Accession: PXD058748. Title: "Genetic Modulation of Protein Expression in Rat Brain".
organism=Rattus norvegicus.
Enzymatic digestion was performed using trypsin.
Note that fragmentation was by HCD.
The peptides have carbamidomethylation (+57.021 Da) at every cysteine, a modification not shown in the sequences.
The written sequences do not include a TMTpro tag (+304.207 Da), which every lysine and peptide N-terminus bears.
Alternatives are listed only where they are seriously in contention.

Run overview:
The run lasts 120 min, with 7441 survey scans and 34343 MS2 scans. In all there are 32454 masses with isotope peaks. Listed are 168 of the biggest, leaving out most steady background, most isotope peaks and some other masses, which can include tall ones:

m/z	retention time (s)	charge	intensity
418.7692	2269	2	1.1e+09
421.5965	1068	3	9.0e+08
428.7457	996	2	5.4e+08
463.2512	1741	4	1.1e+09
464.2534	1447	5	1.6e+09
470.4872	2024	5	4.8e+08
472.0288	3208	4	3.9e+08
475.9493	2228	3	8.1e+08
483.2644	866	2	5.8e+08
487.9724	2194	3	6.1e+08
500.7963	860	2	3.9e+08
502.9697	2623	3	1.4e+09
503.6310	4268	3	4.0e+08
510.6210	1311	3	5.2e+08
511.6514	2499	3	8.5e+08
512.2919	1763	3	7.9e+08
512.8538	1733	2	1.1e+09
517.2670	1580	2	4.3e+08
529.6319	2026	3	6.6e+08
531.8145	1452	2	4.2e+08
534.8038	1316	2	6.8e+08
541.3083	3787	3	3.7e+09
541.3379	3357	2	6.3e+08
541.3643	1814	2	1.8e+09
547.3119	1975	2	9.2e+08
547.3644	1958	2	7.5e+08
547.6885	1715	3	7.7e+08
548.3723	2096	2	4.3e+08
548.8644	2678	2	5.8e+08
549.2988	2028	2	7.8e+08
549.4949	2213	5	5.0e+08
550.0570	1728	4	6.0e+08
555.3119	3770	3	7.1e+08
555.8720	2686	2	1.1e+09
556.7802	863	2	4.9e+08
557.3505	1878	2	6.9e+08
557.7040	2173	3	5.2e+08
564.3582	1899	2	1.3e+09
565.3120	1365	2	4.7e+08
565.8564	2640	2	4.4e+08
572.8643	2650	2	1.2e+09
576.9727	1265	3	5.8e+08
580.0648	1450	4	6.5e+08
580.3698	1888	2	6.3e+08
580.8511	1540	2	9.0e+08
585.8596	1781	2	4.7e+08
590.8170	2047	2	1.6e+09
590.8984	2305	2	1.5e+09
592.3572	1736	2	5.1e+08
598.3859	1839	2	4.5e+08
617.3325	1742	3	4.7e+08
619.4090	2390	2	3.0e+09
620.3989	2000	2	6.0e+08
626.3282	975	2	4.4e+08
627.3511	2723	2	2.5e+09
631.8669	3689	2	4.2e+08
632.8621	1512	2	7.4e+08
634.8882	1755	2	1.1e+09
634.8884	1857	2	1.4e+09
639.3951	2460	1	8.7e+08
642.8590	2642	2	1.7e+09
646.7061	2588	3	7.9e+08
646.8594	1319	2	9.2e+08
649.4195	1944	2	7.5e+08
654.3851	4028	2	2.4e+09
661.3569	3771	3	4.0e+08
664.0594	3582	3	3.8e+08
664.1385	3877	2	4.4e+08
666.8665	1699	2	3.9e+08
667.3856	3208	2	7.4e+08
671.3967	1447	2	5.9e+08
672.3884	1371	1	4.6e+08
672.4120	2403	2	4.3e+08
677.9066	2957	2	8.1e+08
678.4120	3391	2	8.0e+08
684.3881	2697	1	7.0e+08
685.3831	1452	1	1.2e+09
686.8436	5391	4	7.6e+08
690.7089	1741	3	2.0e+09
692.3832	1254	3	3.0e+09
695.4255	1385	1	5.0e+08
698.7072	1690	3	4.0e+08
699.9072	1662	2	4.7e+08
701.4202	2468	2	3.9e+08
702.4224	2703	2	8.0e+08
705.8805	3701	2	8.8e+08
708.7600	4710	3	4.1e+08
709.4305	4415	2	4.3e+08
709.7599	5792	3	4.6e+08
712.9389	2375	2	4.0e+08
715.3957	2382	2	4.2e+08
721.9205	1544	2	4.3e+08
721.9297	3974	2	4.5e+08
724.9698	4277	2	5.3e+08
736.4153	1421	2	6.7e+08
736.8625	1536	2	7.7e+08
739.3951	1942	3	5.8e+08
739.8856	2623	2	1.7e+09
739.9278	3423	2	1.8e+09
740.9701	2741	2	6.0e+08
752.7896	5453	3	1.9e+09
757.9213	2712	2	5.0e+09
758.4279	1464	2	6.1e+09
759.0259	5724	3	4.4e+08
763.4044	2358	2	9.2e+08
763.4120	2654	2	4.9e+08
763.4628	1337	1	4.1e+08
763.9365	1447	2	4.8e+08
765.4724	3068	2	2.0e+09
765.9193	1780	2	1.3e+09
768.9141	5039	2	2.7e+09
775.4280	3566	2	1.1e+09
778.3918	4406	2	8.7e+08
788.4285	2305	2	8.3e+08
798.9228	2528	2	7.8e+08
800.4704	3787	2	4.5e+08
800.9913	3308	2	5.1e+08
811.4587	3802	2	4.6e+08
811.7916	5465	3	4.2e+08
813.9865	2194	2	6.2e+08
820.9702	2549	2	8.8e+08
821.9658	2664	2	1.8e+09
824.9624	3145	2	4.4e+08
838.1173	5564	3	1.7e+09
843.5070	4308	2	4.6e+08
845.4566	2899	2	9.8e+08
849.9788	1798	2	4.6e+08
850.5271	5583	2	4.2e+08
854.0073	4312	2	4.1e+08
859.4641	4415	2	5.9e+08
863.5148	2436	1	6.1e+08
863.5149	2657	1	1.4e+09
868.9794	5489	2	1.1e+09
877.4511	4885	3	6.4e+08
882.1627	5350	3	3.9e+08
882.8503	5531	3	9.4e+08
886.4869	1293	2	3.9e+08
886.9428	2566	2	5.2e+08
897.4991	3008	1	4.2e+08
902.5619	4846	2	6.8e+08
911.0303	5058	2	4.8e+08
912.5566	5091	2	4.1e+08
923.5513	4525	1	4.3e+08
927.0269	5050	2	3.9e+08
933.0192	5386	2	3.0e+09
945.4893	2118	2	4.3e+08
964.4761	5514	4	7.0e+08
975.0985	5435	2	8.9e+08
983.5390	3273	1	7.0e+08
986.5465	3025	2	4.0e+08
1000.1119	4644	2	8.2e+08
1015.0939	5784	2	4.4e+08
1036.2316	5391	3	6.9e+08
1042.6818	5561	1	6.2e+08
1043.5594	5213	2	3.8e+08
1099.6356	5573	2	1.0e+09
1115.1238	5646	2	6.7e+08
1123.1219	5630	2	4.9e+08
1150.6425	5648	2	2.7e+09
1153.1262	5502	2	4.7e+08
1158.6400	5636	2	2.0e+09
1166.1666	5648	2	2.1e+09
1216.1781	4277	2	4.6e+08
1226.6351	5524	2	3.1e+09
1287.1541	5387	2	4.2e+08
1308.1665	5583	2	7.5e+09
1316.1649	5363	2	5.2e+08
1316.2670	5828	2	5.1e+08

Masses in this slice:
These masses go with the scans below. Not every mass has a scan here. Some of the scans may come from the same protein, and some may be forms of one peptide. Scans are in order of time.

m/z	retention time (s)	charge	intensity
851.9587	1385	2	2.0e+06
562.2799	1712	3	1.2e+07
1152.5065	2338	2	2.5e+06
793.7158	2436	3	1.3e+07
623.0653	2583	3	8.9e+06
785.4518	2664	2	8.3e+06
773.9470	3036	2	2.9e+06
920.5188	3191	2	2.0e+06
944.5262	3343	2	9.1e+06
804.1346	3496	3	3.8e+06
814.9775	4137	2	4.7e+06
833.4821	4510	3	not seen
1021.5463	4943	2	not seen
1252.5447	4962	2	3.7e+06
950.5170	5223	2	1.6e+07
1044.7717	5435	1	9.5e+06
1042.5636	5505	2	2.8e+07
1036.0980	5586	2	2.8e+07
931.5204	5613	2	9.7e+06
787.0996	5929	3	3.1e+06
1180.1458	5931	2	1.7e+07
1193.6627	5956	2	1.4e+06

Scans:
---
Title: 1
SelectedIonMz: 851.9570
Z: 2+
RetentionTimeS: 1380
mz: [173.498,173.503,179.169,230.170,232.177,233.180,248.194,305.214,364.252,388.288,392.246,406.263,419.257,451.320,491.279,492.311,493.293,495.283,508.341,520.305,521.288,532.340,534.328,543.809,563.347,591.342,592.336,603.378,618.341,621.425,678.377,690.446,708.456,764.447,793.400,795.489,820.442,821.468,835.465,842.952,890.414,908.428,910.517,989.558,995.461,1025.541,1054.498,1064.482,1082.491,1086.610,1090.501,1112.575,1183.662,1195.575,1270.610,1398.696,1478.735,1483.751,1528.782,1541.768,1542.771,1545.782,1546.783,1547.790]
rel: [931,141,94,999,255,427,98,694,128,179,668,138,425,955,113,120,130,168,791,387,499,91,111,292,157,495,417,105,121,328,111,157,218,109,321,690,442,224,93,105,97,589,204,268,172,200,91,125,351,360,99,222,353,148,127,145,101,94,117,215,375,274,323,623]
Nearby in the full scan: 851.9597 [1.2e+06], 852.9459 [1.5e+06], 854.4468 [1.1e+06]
Candidate: SQASDDSSLGK
Probability: 0.99
Other candidates: none found
Protein: GATOR1 complex protein DEPDC5 (Depdc5, A0A8I5YBC5)
Fragment matches: [(305.214, "tag ion"), (364.252, "a1"), (392.246, "b1"), (451.320, "y1"), (492.311, "a2"), (508.341, "y2"), (520.305, "b2"), (563.347, "a3"), (591.342, "b3"), (621.425, "y3"), (678.377, "b4"), (690.446, "y4-H2O"), (708.456, "y4"), (793.400, "b5"), (795.489, "y5"), (842.952, "prec-H2O^2+"), (890.414, "b6-H2O"), (908.428, "b6"), (910.517, "y6"), (995.461, "b7"), (1025.541, "y7"), (1054.498, "a8"), (1064.482, "b8-H2O"), (1082.491, "b8"), (1112.575, "y8"), (1195.575, "b9")]

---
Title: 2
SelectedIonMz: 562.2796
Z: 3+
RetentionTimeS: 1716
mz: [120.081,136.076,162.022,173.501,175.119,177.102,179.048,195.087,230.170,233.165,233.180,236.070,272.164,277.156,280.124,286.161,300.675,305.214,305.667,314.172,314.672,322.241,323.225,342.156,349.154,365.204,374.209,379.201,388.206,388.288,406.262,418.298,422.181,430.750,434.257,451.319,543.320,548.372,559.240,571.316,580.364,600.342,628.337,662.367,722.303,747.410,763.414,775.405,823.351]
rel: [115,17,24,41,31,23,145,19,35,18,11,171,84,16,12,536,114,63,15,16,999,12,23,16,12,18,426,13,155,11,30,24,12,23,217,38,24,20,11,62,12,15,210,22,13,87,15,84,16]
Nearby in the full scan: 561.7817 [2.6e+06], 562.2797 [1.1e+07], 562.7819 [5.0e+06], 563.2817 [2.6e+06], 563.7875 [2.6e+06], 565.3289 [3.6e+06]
Candidate: LEDTVTYHCSR
Probability: 0.90
Other candidates: none found
Protein: Complement C2 (Q7TP05)
Fragment matches: [(136.076, "imm(Y)"), (175.119, "y1"), (280.124, "y4^2+"), (305.214, "tag ion"), (418.298, "b1"), (422.181, "y3"), (559.240, "y4"), (662.367, "b3"), (722.303, "y5"), (763.414, "b4"), (823.351, "y6")]

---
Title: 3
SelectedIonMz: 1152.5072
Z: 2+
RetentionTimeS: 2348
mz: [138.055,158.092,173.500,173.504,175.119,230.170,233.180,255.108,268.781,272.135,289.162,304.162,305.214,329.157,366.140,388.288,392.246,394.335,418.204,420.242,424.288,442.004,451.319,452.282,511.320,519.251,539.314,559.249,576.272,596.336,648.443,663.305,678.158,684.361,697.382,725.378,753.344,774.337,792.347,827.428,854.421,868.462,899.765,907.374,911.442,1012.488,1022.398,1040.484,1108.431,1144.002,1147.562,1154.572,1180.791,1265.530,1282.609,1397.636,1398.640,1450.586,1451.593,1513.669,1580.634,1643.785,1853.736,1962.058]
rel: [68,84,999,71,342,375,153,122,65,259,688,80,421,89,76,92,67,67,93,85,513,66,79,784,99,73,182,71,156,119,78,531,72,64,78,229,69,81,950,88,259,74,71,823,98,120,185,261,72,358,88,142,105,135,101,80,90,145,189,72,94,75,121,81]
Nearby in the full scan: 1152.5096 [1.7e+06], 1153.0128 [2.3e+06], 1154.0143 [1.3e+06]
Candidate: FSGEEGEIEDDESGTENR
Probability: 0.99
Other candidates: none found
Protein: Thyroid hormone receptor-associated protein 3 (Thrap3, Q5M7V8)
Fragment matches: [(158.092, "y1-NH3"), (175.119, "y1"), (272.135, "y2-NH3"), (289.162, "y2"), (305.214, "tag ion"), (418.204, "y3"), (424.288, "a1"), (452.282, "b1"), (511.320, "a2"), (519.251, "y4"), (539.314, "b2"), (559.249, "y5-NH3"), (576.272, "y5"), (596.336, "b3"), (663.305, "y6"), (697.382, "a4"), (725.378, "b4"), (774.337, "y7-H2O"), (792.347, "y7"), (854.421, "b5"), (907.374, "y8"), (911.442, "b6"), (1012.488, "a7"), (1022.398, "y9"), (1040.484, "b7"), (1144.002, "prec-NH3^2+"), (1282.609, "b9"), (1397.636, "b10"), (1398.640, "b10 M+1"), (1450.586, "y13"), (1451.593, "y13 M+1")]

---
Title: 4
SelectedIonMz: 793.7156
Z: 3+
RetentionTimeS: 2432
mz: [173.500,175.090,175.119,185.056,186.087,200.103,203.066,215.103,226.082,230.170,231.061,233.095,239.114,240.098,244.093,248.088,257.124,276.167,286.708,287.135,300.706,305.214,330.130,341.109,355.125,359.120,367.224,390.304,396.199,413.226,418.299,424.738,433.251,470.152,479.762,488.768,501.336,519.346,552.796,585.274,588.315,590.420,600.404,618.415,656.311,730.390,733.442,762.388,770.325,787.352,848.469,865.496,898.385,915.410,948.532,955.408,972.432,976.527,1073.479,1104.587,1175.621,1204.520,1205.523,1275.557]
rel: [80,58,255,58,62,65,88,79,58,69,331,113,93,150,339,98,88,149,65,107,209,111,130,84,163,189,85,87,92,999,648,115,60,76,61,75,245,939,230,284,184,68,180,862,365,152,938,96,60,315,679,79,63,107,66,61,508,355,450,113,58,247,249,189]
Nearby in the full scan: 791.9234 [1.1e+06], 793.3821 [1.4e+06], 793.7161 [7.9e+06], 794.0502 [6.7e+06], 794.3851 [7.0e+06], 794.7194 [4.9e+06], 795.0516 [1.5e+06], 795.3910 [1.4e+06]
Candidate: LTVDDQQAMTGQMAGDHTR
Probability: 0.99
Other candidates: none found
Protein: Neurexin-1 (Nrxn1, Q63372)
Fragment matches: [(175.119, "y1"), (186.087, "int(GQ)"), (200.103, "int(QA)"), (203.066, "int(DD-CO)"), (215.103, "int(VD)"), (231.061, "int(DD)"), (233.095, "int(MT)"), (239.114, "int(HT)"), (244.093, "int(DQ)"), (257.124, "int(QQ)"), (276.167, "y2"), (287.135, "int(TGQ)"), (305.214, "tag ion"), (330.130, "int(VDD)"), (359.120, "int(DDQ)"), (390.304, "a1"), (396.199, "y3-NH3"), (413.226, "y3"), (418.299, "b1"), (501.336, "b2-H2O"), (519.346, "b2"), (585.274, "y5"), (590.420, "a3"), (600.404, "b3-H2O"), (618.415, "b3"), (656.311, "y6"), (733.442, "b4"), (770.325, "y7-NH3"), (787.352, "y7"), (848.469, "b5"), (898.385, "y8-NH3"), (915.410, "y8"), (948.532, "a6"), (955.408, "y9-NH3"), (972.432, "y9"), (976.527, "b6"), (1073.479, "y10"), (1104.587, "b7"), (1175.621, "b8"), (1204.520, "y11"), (1205.523, "y11 M+1"), (1275.557, "y12")]

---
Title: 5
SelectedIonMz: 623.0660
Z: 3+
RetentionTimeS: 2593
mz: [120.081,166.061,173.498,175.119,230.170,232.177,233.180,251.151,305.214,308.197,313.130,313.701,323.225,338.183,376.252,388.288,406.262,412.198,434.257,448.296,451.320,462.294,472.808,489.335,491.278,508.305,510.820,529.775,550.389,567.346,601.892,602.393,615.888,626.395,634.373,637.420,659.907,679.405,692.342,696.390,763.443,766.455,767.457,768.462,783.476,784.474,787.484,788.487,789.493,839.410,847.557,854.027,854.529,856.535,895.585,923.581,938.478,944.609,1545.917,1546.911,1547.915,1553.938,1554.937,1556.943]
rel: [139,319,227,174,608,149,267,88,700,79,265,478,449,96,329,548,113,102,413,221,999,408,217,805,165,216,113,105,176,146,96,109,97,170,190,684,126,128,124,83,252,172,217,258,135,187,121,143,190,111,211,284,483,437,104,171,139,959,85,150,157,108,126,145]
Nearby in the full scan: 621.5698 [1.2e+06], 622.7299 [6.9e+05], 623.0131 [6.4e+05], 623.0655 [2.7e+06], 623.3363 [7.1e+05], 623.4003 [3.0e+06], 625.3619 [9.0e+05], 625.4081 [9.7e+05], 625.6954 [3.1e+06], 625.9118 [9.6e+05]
Candidate: EGKPPISVK
Probability: 0.99
Other candidates: none found
Protein: AP-1 complex subunit mu-1 (Ap1m1, Q32Q06)
Fragment matches: [(305.214, "tag ion"), (308.197, "int(PPI)"), (406.262, "a1"), (434.257, "b1"), (451.320, "y1"), (462.294, "b3^2+"), (472.808, "y6^2+"), (491.278, "b2"), (510.820, "b4^2+"), (550.389, "y2"), (615.888, "b6^2+"), (637.420, "y3"), (847.557, "y5"), (895.585, "a3"), (923.581, "b3"), (944.609, "y6")]

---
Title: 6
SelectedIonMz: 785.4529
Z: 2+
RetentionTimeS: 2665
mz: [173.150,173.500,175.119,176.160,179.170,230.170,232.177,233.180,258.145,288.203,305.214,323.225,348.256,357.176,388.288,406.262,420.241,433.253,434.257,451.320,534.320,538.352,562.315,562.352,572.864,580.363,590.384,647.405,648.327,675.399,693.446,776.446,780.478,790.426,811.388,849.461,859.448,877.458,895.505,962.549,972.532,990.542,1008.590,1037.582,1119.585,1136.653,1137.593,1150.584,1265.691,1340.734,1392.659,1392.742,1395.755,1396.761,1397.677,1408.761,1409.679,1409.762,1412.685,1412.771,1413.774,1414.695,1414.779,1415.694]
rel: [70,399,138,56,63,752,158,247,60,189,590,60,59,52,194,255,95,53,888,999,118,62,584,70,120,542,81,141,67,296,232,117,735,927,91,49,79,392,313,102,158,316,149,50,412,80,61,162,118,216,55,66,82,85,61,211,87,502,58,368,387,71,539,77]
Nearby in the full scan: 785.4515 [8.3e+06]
Candidate: EQLDSLEK
Probability: 0.99
Other candidates: none found
Protein: Mitochondrial potassium channel (Ccdc51, Q5PPN7)
Fragment matches: [(305.214, "tag ion"), (357.176, "int(QLD)"), (406.262, "a1"), (434.257, "b1"), (451.320, "y1"), (534.320, "a2"), (562.315, "b2"), (562.352, "y2-H2O"), (580.363, "y2"), (647.405, "a3"), (675.399, "b3"), (693.446, "y3"), (776.446, "prec-H2O^2+"), (780.478, "y4"), (790.426, "b4"), (849.461, "a5"), (859.448, "b5-H2O"), (877.458, "b5"), (895.505, "y5"), (962.549, "a6"), (972.532, "b6-H2O"), (990.542, "b6"), (1008.590, "y6"), (1119.585, "b7"), (1136.653, "y7")]

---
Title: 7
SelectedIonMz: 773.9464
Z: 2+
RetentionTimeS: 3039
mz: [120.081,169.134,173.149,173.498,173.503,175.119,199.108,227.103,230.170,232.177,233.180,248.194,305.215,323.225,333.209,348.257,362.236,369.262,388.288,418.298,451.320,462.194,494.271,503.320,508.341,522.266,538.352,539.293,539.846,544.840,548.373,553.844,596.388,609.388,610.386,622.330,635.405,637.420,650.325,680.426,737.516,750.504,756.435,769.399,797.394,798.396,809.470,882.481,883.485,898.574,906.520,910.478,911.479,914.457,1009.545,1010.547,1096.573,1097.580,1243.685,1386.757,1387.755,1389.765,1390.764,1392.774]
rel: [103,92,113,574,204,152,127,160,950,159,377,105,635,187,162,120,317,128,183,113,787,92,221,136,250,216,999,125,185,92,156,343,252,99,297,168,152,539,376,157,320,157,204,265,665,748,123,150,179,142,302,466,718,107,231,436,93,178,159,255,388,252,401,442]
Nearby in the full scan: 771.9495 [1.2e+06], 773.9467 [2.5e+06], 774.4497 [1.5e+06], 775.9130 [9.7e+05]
Candidate: GCQFIVSK
Probability: 0.99
Other candidates: none found
Protein: G protein-coupled receptor 162 (Gpr162, D4AAS1)
Fragment matches: [(120.081, "imm(F)"), (305.215, "tag ion"), (362.236, "b1"), (451.320, "y1"), (494.271, "a2"), (522.266, "b2"), (538.352, "y2"), (622.330, "a3"), (637.420, "y3"), (650.325, "b3"), (750.504, "y4"), (769.399, "a4"), (797.394, "b4"), (882.481, "a5"), (910.478, "b5"), (1009.545, "b6"), (1096.573, "b7")]

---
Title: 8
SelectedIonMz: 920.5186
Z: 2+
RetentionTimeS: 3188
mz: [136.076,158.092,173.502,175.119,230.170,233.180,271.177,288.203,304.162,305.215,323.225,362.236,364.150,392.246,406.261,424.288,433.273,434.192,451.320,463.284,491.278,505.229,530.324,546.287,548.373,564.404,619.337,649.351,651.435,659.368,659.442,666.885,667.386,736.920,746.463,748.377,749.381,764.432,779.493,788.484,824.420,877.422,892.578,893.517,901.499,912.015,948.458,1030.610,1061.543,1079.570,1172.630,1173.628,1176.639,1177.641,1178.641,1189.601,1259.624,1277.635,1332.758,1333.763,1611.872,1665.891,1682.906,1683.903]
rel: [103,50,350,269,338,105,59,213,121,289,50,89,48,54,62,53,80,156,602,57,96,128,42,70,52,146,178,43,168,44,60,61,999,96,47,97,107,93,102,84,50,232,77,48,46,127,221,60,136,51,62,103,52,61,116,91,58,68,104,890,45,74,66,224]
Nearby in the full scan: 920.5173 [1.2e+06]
Candidate: GEQEEALQSLK
Probability: 0.99
Other candidates: none found
Protein: Interferon-induced protein with tetratricopeptide repeats 1 (Ifit1, F1LPS6)
Fragment matches: [(305.215, "tag ion"), (362.236, "b1"), (451.320, "y1"), (463.284, "a2"), (491.278, "b2"), (564.404, "y2"), (619.337, "b3"), (651.435, "y3"), (748.377, "b4"), (779.493, "y4"), (877.422, "b5"), (892.578, "y5"), (948.458, "b6"), (1061.543, "b7"), (1189.601, "b8")]

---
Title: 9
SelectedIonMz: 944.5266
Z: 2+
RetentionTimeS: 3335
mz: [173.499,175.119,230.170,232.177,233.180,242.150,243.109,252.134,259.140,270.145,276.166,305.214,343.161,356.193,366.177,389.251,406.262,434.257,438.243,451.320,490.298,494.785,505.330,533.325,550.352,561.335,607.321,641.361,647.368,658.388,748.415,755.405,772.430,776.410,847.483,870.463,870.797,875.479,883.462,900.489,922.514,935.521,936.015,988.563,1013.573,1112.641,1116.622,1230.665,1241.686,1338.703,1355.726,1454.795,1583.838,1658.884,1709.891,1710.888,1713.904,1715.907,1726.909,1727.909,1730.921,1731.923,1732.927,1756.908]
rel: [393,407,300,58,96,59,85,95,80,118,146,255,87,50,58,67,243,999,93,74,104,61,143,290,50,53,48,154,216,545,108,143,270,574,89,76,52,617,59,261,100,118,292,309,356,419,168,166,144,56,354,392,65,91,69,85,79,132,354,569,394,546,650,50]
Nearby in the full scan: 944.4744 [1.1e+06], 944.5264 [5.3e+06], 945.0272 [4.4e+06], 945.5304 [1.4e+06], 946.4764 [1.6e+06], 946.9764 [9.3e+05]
Candidate: EVNEVIQNPATITR
Probability: 0.99
Other candidates: none found
Protein: RBR-type E3 ubiquitin transferase (Arih1, A0A8I5ZSJ6)
Fragment matches: [(175.119, "y1"), (242.150, "int(IQ)"), (243.109, "int(QN)"), (252.134, "int(PAT-H2O)"), (259.140, "y2-NH3"), (270.145, "int(PAT)"), (276.166, "y2"), (305.214, "tag ion"), (343.161, "int(VNE)"), (356.193, "int(IQN)"), (389.251, "y3"), (406.262, "a1"), (434.257, "b1"), (490.298, "y4"), (505.330, "a2"), (533.325, "b2"), (561.335, "y5"), (641.361, "y6-NH3"), (647.368, "b3"), (658.388, "y6"), (748.415, "a4"), (755.405, "y7-NH3"), (772.430, "y7"), (776.410, "b4"), (847.483, "a5"), (875.479, "b5"), (883.462, "y8-NH3"), (900.489, "y8"), (935.521, "prec-H2O^2+"), (936.015, "prec-NH3^2+"), (988.563, "b6"), (1013.573, "y9"), (1112.641, "y10"), (1116.622, "b7"), (1230.665, "b8"), (1241.686, "y11"), (1338.703, "y12-NH3"), (1355.726, "y12"), (1454.795, "y13")]

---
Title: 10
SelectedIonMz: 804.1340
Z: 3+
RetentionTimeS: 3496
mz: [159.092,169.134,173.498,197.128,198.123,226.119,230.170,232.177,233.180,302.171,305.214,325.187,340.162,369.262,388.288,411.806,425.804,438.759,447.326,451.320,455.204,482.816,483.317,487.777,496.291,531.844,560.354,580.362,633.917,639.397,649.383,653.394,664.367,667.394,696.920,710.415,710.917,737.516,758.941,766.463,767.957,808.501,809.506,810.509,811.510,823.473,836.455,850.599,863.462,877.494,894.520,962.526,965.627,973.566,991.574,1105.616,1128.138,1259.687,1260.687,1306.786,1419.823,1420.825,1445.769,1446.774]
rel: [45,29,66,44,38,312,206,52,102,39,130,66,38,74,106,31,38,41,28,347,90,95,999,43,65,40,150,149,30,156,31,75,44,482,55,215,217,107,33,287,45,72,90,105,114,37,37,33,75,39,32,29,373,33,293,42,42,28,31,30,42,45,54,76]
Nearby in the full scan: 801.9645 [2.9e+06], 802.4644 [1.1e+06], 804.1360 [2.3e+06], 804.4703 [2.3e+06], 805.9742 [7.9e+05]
Candidate: KLDPGWNPQVSEK
Probability: 0.99
Other candidates: none found
Protein: Acyl-CoA-binding domain-containing protein 6 (Acbd6, Q5RJK8)
Fragment matches: [(159.092, "imm(W)"), (198.123, "int(PQ-CO)"), (226.119, "int(PQ)"), (305.214, "tag ion"), (325.187, "int(PQV)"), (340.162, "int(NPQ)"), (369.262, "b1^2+"), (425.804, "b2^2+"), (438.759, "y5-H2O^2+"), (451.320, "y1"), (455.204, "int(PGWN)"), (483.317, "b3^2+"), (487.777, "y6-NH3^2+"), (496.291, "y6^2+"), (531.844, "b4^2+"), (560.354, "b5^2+"), (580.362, "y2"), (649.383, "y3-H2O"), (653.394, "b6^2+"), (667.394, "y3"), (710.415, "b7^2+"), (710.917, "b7^2+ M+1"), (737.516, "b1"), (758.941, "b8^2+"), (766.463, "y4"), (850.599, "b2"), (877.494, "y5-NH3"), (894.520, "y5"), (965.627, "b3"), (973.566, "y6-H2O"), (991.574, "y6"), (1105.616, "y7"), (1419.823, "b7"), (1420.825, "b7 M+1"), (1445.769, "y10"), (1446.774, "y10 M+1")]

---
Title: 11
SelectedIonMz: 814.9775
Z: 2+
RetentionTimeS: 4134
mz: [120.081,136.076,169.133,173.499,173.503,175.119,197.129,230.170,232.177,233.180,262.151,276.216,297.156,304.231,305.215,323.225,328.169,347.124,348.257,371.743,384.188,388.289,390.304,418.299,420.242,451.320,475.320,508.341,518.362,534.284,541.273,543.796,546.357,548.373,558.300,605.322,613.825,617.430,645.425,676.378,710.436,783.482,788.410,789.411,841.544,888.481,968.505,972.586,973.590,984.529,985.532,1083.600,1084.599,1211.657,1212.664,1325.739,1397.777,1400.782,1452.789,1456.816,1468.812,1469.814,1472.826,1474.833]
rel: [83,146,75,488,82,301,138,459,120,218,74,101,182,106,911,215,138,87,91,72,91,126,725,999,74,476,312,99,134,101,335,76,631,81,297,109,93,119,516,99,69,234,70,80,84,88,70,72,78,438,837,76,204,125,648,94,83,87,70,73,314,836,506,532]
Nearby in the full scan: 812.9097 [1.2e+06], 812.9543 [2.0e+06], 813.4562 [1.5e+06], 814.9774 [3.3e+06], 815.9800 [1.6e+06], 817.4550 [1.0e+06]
Candidate: IGAVPVMVPAQSR
Probability: 0.99
Other candidates: none found
Protein: Immunoglobulin superfamily member 11 (Igsf11, Q5U2P2)
Fragment matches: [(175.119, "y1"), (262.151, "y2"), (297.156, "int(PAQ)"), (305.215, "tag ion"), (328.169, "int(PVM)"), (384.188, "int(PAQS)"), (390.304, "a1"), (418.299, "b1"), (475.320, "b2"), (518.362, "a3"), (541.273, "y5-NH3"), (546.357, "b3"), (558.300, "y5"), (617.430, "a4"), (645.425, "b4"), (788.410, "y7"), (841.544, "b6"), (972.586, "b7"), (973.590, "b7 M+1"), (984.529, "y9"), (1083.600, "y10"), (1211.657, "y12")]

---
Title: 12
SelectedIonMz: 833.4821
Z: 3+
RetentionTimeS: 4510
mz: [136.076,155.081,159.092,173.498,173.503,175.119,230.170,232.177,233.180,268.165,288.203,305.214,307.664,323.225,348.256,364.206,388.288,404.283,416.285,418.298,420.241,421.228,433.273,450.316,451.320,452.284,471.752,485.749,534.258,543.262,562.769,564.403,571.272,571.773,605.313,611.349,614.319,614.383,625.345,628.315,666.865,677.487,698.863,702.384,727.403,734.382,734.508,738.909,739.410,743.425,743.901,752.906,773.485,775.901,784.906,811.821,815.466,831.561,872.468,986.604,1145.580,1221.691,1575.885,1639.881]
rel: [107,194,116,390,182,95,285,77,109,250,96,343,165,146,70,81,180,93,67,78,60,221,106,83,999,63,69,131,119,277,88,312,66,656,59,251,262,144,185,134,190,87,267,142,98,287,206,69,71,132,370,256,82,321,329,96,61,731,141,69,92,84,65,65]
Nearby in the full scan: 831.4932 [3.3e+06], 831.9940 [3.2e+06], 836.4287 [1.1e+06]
Candidate: ARPGEITGYM[+15.9949]ATVPGLLK
Probability: 0.99
Other candidates: none found
Protein: Myeloid-associated differentiation marker (Myadm, Q6VBQ5)
Fragment matches: [(136.076, "imm(Y)"), (268.165, "int(PGL)"), (305.214, "tag ion"), (348.256, "a1"), (416.285, "y5^2+"), (451.320, "y1"), (564.403, "y2"), (625.345, "b9^2+"), (677.487, "y3"), (698.863, "b10^2+"), (734.382, "b11^2+"), (734.508, "y4"), (775.901, "b12-H2O^2+"), (784.906, "b12^2+"), (815.466, "b5"), (831.561, "y5")]
Probable second peptide in the scan: GHDLNEDGLVSWEEYK/3 at m/z 833.76, with b3 614.319, y2 614.383, b4 727.403, y3 743.425, y4 872.468, y6 1145.580

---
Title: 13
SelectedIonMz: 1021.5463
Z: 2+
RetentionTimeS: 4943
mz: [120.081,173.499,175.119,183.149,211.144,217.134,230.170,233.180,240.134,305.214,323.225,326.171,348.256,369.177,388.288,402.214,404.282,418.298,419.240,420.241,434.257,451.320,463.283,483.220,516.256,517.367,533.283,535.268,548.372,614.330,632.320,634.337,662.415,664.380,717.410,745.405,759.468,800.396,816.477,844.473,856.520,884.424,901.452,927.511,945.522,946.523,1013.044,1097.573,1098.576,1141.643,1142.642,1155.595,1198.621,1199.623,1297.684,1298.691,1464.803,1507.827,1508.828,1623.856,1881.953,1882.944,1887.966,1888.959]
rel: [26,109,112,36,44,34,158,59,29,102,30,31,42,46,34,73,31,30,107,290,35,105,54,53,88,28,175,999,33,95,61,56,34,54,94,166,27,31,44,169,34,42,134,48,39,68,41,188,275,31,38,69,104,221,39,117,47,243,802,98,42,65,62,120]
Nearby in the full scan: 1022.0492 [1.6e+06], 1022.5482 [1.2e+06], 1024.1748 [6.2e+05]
Candidate: DDPLVTPVPAAENPFR
Probability: 0.99
Other candidates: none found
Protein: Guanine nucleotide-binding protein G(I)/G(S)/G(O) subunit gamma-8 (Gng8, P63077)
Fragment matches: [(120.081, "imm(F)"), (175.119, "y1"), (183.149, "int(PL-CO)"), (211.144, "int(PL)"), (240.134, "int(PAA)"), (305.214, "tag ion"), (326.171, "int(DPL)"), (369.177, "int(PAAE)"), (402.214, "y3-NH3"), (419.240, "y3"), (420.241, "b1"), (483.220, "int(PAAEN)"), (516.256, "y4-NH3"), (533.283, "y4"), (535.268, "b2"), (632.320, "b3"), (717.410, "a4"), (745.405, "b4"), (816.477, "a5"), (844.473, "b5"), (884.424, "y8-NH3"), (901.452, "y8"), (927.511, "b6-H2O"), (945.522, "b6"), (1097.573, "y10"), (1141.643, "b8"), (1142.642, "b8 M+1"), (1198.621, "y11"), (1297.684, "y12"), (1507.827, "y14"), (1623.856, "b13")]

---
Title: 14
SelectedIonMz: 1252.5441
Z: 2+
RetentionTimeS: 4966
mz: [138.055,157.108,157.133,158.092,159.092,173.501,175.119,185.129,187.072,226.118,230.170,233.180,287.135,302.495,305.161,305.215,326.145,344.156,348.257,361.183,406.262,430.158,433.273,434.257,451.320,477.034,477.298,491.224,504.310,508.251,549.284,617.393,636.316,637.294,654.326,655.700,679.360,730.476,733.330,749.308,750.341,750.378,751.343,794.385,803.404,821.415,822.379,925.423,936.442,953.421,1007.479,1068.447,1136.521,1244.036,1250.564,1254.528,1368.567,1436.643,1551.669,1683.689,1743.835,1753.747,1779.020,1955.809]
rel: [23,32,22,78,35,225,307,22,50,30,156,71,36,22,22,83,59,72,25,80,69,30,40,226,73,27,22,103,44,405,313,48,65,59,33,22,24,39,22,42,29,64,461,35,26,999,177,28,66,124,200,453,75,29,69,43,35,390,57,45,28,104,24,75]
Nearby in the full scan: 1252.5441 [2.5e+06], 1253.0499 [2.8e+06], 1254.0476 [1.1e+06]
Candidate: EDSDAMDWNEADALEFGER
Probability: 0.99
Other candidates: none found
Protein: Olfactory marker protein (Omp, P08523)
Fragment matches: [(157.108, "y1-H2O"), (157.133, "int(AL-CO)"), (158.092, "y1-NH3"), (159.092, "imm(W)"), (175.119, "y1"), (185.129, "int(AL)"), (187.072, "int(DA)"), (287.135, "y2-NH3"), (305.215, "tag ion"), (344.156, "y3-NH3"), (361.183, "y3"), (406.262, "a1"), (430.158, "int(NEAD)"), (434.257, "b1"), (491.224, "y4-NH3"), (508.251, "y4"), (549.284, "b2"), (636.316, "b3"), (637.294, "y5"), (733.330, "b4-H2O"), (750.378, "y6"), (751.343, "b4"), (794.385, "a5"), (803.404, "y7-H2O"), (821.415, "y7"), (822.379, "b5"), (925.423, "a6"), (936.442, "y8"), (953.421, "b6"), (1007.479, "y9"), (1068.447, "b7"), (1136.521, "y10"), (1244.036, "prec-NH3^2+"), (1250.564, "y11"), (1254.528, "b8"), (1368.567, "b9"), (1436.643, "y12"), (1551.669, "y13"), (1683.689, "b12"), (1753.747, "y15"), (1955.809, "y17")]

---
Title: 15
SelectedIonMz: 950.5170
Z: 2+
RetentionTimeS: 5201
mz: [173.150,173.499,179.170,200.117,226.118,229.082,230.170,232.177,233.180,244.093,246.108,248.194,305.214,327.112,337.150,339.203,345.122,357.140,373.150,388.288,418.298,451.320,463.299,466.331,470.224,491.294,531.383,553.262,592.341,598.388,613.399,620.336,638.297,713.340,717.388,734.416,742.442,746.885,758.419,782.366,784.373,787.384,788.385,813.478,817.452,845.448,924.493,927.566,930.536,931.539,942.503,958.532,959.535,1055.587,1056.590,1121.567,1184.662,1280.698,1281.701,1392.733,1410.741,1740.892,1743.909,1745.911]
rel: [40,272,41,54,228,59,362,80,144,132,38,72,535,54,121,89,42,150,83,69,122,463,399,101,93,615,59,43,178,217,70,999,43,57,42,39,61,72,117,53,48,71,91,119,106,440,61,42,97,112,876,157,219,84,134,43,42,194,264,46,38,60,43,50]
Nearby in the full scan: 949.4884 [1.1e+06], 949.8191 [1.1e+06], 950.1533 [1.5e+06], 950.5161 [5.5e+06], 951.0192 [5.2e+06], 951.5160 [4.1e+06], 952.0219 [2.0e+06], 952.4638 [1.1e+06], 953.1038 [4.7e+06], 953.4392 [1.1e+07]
Candidate: WEPQLPSCFK
Probability: 0.99
Other candidates: none found
Protein: Complement component receptor 1-like protein (Cr1l, Q63135)
Fragment matches: [(226.118, "int(PQ)"), (305.214, "tag ion"), (327.112, "int(PSC-H2O)"), (339.203, "int(PQL)"), (345.122, "int(PSC)"), (451.320, "y1"), (463.299, "a1"), (491.294, "b1"), (592.341, "a2"), (598.388, "y2"), (620.336, "b2"), (717.388, "b3"), (758.419, "y3"), (817.452, "a4"), (845.448, "b4"), (924.493, "y5-H2O"), (930.536, "a5"), (931.539, "a5 M+1"), (942.503, "y5"), (958.532, "b5"), (1055.587, "b6"), (1280.698, "y8"), (1281.701, "y8 M+1")]

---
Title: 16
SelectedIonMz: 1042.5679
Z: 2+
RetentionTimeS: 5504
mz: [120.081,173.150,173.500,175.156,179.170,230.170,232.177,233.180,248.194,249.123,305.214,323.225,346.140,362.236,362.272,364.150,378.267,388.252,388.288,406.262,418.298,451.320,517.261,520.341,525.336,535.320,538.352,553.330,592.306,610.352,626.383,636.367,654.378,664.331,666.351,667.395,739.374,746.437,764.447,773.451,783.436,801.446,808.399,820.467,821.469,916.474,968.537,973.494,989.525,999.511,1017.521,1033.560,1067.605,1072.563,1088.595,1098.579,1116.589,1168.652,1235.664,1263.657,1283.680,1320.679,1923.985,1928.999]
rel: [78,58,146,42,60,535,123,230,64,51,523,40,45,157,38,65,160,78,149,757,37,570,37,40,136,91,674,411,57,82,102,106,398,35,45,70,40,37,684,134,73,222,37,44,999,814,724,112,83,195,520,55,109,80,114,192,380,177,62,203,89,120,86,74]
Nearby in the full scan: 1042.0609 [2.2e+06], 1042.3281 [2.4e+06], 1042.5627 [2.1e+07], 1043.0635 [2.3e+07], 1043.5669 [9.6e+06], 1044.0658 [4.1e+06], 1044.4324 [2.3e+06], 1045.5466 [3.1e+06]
Candidate: TFTFDTVFGPESK
Probability: 0.90
Other candidates: none found
Protein: Kinesin-like protein (Kif3a, A0A8I6AP89)
Fragment matches: [(120.081, "imm(F)"), (249.123, "int(FT)"), (305.214, "tag ion"), (346.140, "int(TFD-H2O)"), (364.150, "int(TFD)"), (378.267, "a1"), (406.262, "b1"), (451.320, "y1"), (520.341, "y2-H2O"), (525.336, "a2"), (535.320, "b2-H2O"), (538.352, "y2"), (553.330, "b2"), (626.383, "a3"), (636.367, "b3-H2O"), (654.378, "b3"), (667.395, "y3"), (746.437, "y4-H2O"), (764.447, "y4"), (773.451, "a4"), (783.436, "b4-H2O"), (801.446, "b4"), (821.469, "y5"), (916.474, "b5"), (968.537, "y6"), (989.525, "a6"), (999.511, "b6-H2O"), (1017.521, "b6"), (1033.560, "prec-H2O^2+"), (1067.605, "y7"), (1088.595, "a7"), (1098.579, "b7-H2O"), (1116.589, "b7"), (1168.652, "y8"), (1235.664, "a8"), (1263.657, "b8"), (1283.680, "y9"), (1320.679, "b9")]

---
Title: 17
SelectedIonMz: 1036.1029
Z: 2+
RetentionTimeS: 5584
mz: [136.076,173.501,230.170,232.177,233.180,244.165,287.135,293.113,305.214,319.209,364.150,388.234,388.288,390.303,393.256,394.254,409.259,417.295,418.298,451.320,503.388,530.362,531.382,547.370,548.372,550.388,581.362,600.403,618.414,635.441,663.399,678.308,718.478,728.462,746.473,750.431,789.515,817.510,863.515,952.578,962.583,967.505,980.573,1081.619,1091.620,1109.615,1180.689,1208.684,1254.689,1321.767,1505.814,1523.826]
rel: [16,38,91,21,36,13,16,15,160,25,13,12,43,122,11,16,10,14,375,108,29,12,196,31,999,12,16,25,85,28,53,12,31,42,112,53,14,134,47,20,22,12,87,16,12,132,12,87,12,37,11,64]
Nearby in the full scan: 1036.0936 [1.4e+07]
Candidate: LISQAYEVLSDPK
Probability: 0.99
Other candidates: none found
Protein: DnaJ (Hsp40) homolog, subfamily A, member 4 (Dnaja4, Q4QR73)
Fragment matches: [(136.076, "imm(Y)"), (287.135, "int(SQA)"), (293.113, "int(YE)"), (305.214, "tag ion"), (364.150, "int(AYE)"), (390.303, "a1"), (418.298, "b1"), (451.320, "y1"), (503.388, "a2"), (530.362, "y2-H2O"), (531.382, "b2"), (548.372, "y2"), (600.403, "b3-H2O"), (618.414, "b3"), (663.399, "y3"), (718.478, "a4"), (728.462, "b4-H2O"), (746.473, "b4"), (750.431, "y4"), (789.515, "a5"), (817.510, "b5"), (863.515, "y5"), (952.578, "a6"), (962.583, "y6"), (980.573, "b6"), (1081.619, "a7"), (1091.620, "y7"), (1109.615, "b7"), (1180.689, "a8"), (1208.684, "b8"), (1254.689, "y8"), (1321.767, "b9"), (1505.814, "b11-H2O"), (1523.826, "b11")]

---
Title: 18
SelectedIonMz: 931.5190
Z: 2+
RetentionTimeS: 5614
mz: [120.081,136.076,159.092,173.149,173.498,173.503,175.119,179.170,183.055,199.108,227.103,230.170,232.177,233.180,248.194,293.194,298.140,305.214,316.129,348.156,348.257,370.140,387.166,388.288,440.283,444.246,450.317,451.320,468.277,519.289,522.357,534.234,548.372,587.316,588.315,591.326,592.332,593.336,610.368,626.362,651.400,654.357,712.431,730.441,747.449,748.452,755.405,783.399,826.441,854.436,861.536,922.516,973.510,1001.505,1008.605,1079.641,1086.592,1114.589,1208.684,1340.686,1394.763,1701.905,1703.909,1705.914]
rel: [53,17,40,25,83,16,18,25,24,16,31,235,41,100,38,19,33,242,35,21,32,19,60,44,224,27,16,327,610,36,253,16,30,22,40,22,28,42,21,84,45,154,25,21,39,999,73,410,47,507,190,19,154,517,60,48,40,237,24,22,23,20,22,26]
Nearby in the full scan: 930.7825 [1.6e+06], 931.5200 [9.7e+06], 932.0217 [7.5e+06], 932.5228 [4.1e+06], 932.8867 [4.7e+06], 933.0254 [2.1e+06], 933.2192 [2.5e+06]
Candidate: YWEAFLPEAK
Probability: 0.99
Other candidates: none found
Protein: Sorting nexin-2 (Snx2, F7ENB2)
Fragment matches: [(120.081, "imm(F)"), (136.076, "imm(Y)"), (159.092, "imm(W)"), (199.108, "int(PE-CO)"), (227.103, "int(PE)"), (298.140, "int(PEA)"), (305.214, "tag ion"), (316.129, "int(WE)"), (348.156, "int(EAF)"), (387.166, "int(WEA)"), (440.283, "a1"), (451.320, "y1"), (468.277, "b1"), (522.357, "y2"), (534.234, "int(WEAF)"), (626.362, "a2"), (651.400, "y3"), (654.357, "b2"), (730.441, "y4-H2O"), (748.452, "y4"), (755.405, "a3"), (783.399, "b3"), (826.441, "a4"), (854.436, "b4"), (861.536, "y5"), (922.516, "prec-H2O^2+"), (973.510, "a5"), (1001.505, "b5"), (1008.605, "y6"), (1079.641, "y7"), (1086.592, "a6"), (1114.589, "b6"), (1208.684, "y8"), (1340.686, "b8"), (1394.763, "y9")]

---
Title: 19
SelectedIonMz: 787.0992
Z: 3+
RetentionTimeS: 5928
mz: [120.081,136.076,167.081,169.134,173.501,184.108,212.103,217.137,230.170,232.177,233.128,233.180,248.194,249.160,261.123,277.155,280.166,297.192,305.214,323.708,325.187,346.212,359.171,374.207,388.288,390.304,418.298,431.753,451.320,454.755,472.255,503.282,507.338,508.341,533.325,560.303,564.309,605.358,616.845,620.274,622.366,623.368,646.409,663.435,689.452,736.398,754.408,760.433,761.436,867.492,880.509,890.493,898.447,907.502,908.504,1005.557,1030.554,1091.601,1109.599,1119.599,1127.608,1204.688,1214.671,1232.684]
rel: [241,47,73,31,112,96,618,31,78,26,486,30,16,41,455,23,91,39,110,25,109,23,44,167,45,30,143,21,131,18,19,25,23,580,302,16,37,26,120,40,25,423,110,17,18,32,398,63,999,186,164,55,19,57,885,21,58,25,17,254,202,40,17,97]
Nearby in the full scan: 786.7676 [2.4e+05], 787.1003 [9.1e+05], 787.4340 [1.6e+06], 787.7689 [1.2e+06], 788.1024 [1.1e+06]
Candidate: LDLDFPNLPYLMDGK
Probability: 0.99
Other candidates: none found
Protein: Glutathione S-transferase Mu 5 (Gstm5, Q9Z1B2)
Fragment matches: [(120.081, "imm(F)"), (136.076, "imm(Y)"), (184.108, "int(PN-CO)"), (212.103, "int(PN)"), (233.128, "int(PY-CO)"), (249.160, "int(YL-CO)"), (261.123, "int(PY)"), (277.155, "int(YL)"), (305.214, "tag ion"), (325.187, "int(PNL)"), (359.171, "int(FPN)"), (374.207, "int(LPY)"), (390.304, "a1"), (418.298, "b1"), (451.320, "y1"), (472.255, "int(FPNL)"), (508.341, "y2"), (533.325, "b2"), (564.309, "y7^2+"), (605.358, "y3-H2O"), (620.274, "int(PYLMD)"), (623.368, "y3"), (646.409, "b3"), (736.398, "y4-H2O"), (754.408, "y4"), (761.436, "b4"), (867.492, "y5"), (880.509, "a5"), (890.493, "b5-H2O"), (908.504, "b5"), (1005.557, "b6"), (1030.554, "y6"), (1091.601, "a7"), (1109.599, "y7-H2O"), (1119.599, "b7"), (1127.608, "y7"), (1204.688, "a8"), (1214.671, "b8-H2O"), (1232.684, "b8")]

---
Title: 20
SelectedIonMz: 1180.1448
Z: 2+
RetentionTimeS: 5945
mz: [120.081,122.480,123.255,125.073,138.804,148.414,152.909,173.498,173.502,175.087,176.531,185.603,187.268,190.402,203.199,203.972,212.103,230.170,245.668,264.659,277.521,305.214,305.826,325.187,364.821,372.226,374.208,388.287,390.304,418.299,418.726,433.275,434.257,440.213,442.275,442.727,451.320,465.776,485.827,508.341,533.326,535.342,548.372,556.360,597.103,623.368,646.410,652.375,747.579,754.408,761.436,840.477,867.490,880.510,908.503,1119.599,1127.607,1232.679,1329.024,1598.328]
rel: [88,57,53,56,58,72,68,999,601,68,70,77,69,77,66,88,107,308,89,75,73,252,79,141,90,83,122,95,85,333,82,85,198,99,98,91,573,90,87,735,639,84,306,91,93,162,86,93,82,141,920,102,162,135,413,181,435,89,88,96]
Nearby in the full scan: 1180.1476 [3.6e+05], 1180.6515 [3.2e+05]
The same neutral mass as scan 19, in a different charge state and at about the same time. Recurring here: scan 19's b7, b8, y1, y2, y3, y4, y5 and y7.
Candidate: LDLDFPNLPYLMDGK
Probability: 0.99
Other candidates: none found
Protein: Glutathione S-transferase Mu 5 (Gstm5, Q9Z1B2)
Fragment matches: [(120.081, "imm(F)"), (212.103, "int(PN)"), (305.214, "tag ion"), (325.187, "int(PNL)"), (374.208, "int(LPY)"), (390.304, "a1"), (418.299, "b1"), (451.320, "y1"), (508.341, "y2"), (533.326, "b2"), (623.368, "y3"), (646.410, "b3"), (754.408, "y4"), (761.436, "b4"), (867.490, "y5"), (880.510, "a5"), (908.503, "b5"), (1119.599, "b7"), (1127.607, "y7"), (1232.679, "b8")]

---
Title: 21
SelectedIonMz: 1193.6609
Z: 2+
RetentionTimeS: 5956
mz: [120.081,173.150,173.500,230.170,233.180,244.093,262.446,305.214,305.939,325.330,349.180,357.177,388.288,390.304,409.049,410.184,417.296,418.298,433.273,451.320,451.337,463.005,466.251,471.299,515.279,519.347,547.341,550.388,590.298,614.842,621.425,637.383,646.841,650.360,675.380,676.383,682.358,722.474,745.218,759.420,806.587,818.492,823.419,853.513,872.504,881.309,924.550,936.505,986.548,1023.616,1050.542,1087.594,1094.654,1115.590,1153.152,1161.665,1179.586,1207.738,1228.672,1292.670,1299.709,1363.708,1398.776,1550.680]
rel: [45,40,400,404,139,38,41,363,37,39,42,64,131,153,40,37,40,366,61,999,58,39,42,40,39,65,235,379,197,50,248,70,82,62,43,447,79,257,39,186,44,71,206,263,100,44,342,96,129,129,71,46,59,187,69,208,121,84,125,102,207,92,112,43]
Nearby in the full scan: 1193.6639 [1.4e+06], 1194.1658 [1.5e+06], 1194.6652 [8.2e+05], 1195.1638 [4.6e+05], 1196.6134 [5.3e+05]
Candidate: LEEM[+15.9949]INELAVAMTAVK
Probability: 0.99
Other candidates: none found
Protein: Transmembrane emp24 domain-containing protein 2 (Tmed2, Q63524)
Fragment matches: [(244.093, "int(NE)"), (305.214, "tag ion"), (357.177, "int(INE)"), (390.304, "a1"), (418.298, "b1"), (451.320, "y1"), (519.347, "a2"), (547.341, "b2"), (550.388, "y2"), (621.425, "y3"), (676.383, "b3"), (722.474, "y4"), (759.420, "b4-CH4SO"), (823.419, "b4"), (853.513, "y5"), (872.504, "b5-CH4SO"), (924.550, "y6"), (936.505, "b5"), (986.548, "b6-CH4SO"), (1023.616, "y7"), (1050.542, "b6"), (1094.654, "y8"), (1115.590, "b7-CH4SO"), (1161.665, "prec-CH4SO^2+"), (1179.586, "b7"), (1207.738, "y9"), (1228.672, "b8-CH4SO"), (1292.670, "b8"), (1299.709, "b9-CH4SO"), (1363.708, "b9"), (1398.776, "b10-CH4SO")]

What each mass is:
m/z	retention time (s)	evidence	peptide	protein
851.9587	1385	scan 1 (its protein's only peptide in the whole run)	SQASDDSSLGK	Depdc5 (rests on one peptide)
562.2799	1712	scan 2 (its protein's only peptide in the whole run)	LEDTVTYHCSR	Complement C2 (Q7TP05) (rests on one peptide)
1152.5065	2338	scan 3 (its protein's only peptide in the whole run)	FSGEEGEIEDDESGTENR	Thrap3 (rests on one peptide)
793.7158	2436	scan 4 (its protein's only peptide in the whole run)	LTVDDQQAMTGQMAGDHTR	Nrxn1 (rests on one peptide)
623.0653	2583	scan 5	EGKPPISVK	Ap1m1
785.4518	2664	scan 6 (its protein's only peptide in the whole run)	EQLDSLEK	Ccdc51 (rests on one peptide)
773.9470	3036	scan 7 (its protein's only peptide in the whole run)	GCQFIVSK	Gpr162 (rests on one peptide)
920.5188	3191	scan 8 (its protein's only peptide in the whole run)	GEQEEALQSLK	Ifit1 (rests on one peptide)
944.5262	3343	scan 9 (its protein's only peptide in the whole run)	EVNEVIQNPATITR	Arih1 (rests on one peptide)
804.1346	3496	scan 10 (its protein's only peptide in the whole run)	KLDPGWNPQVSEK	Acbd6 (rests on one peptide)
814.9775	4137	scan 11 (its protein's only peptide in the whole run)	IGAVPVMVPAQSR	Igsf11 (rests on one peptide)
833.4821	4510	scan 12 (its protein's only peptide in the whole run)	ARPGEITGYM[+15.9949]ATVPGLLK	Myadm (rests on one peptide)
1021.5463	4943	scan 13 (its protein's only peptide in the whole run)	DDPLVTPVPAAENPFR	Gng8 (rests on one peptide)
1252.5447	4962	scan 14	EDSDAMDWNEADALEFGER	Omp
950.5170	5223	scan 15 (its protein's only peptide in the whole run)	WEPQLPSCFK	Cr1l (rests on one peptide)
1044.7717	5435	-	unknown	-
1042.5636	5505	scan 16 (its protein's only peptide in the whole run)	TFTFDTVFGPESK	Kif3a (rests on one peptide)
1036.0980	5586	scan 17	LISQAYEVLSDPK	Dnaja4
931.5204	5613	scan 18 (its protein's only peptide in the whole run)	YWEAFLPEAK	Snx2 (rests on one peptide)
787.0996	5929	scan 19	LDLDFPNLPYLMDGK	Gstm5
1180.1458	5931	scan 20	LDLDFPNLPYLMDGK	Gstm5
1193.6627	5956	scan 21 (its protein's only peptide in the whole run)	LEEM[+15.9949]INELAVAMTAVK	Tmed2 (rests on one peptide)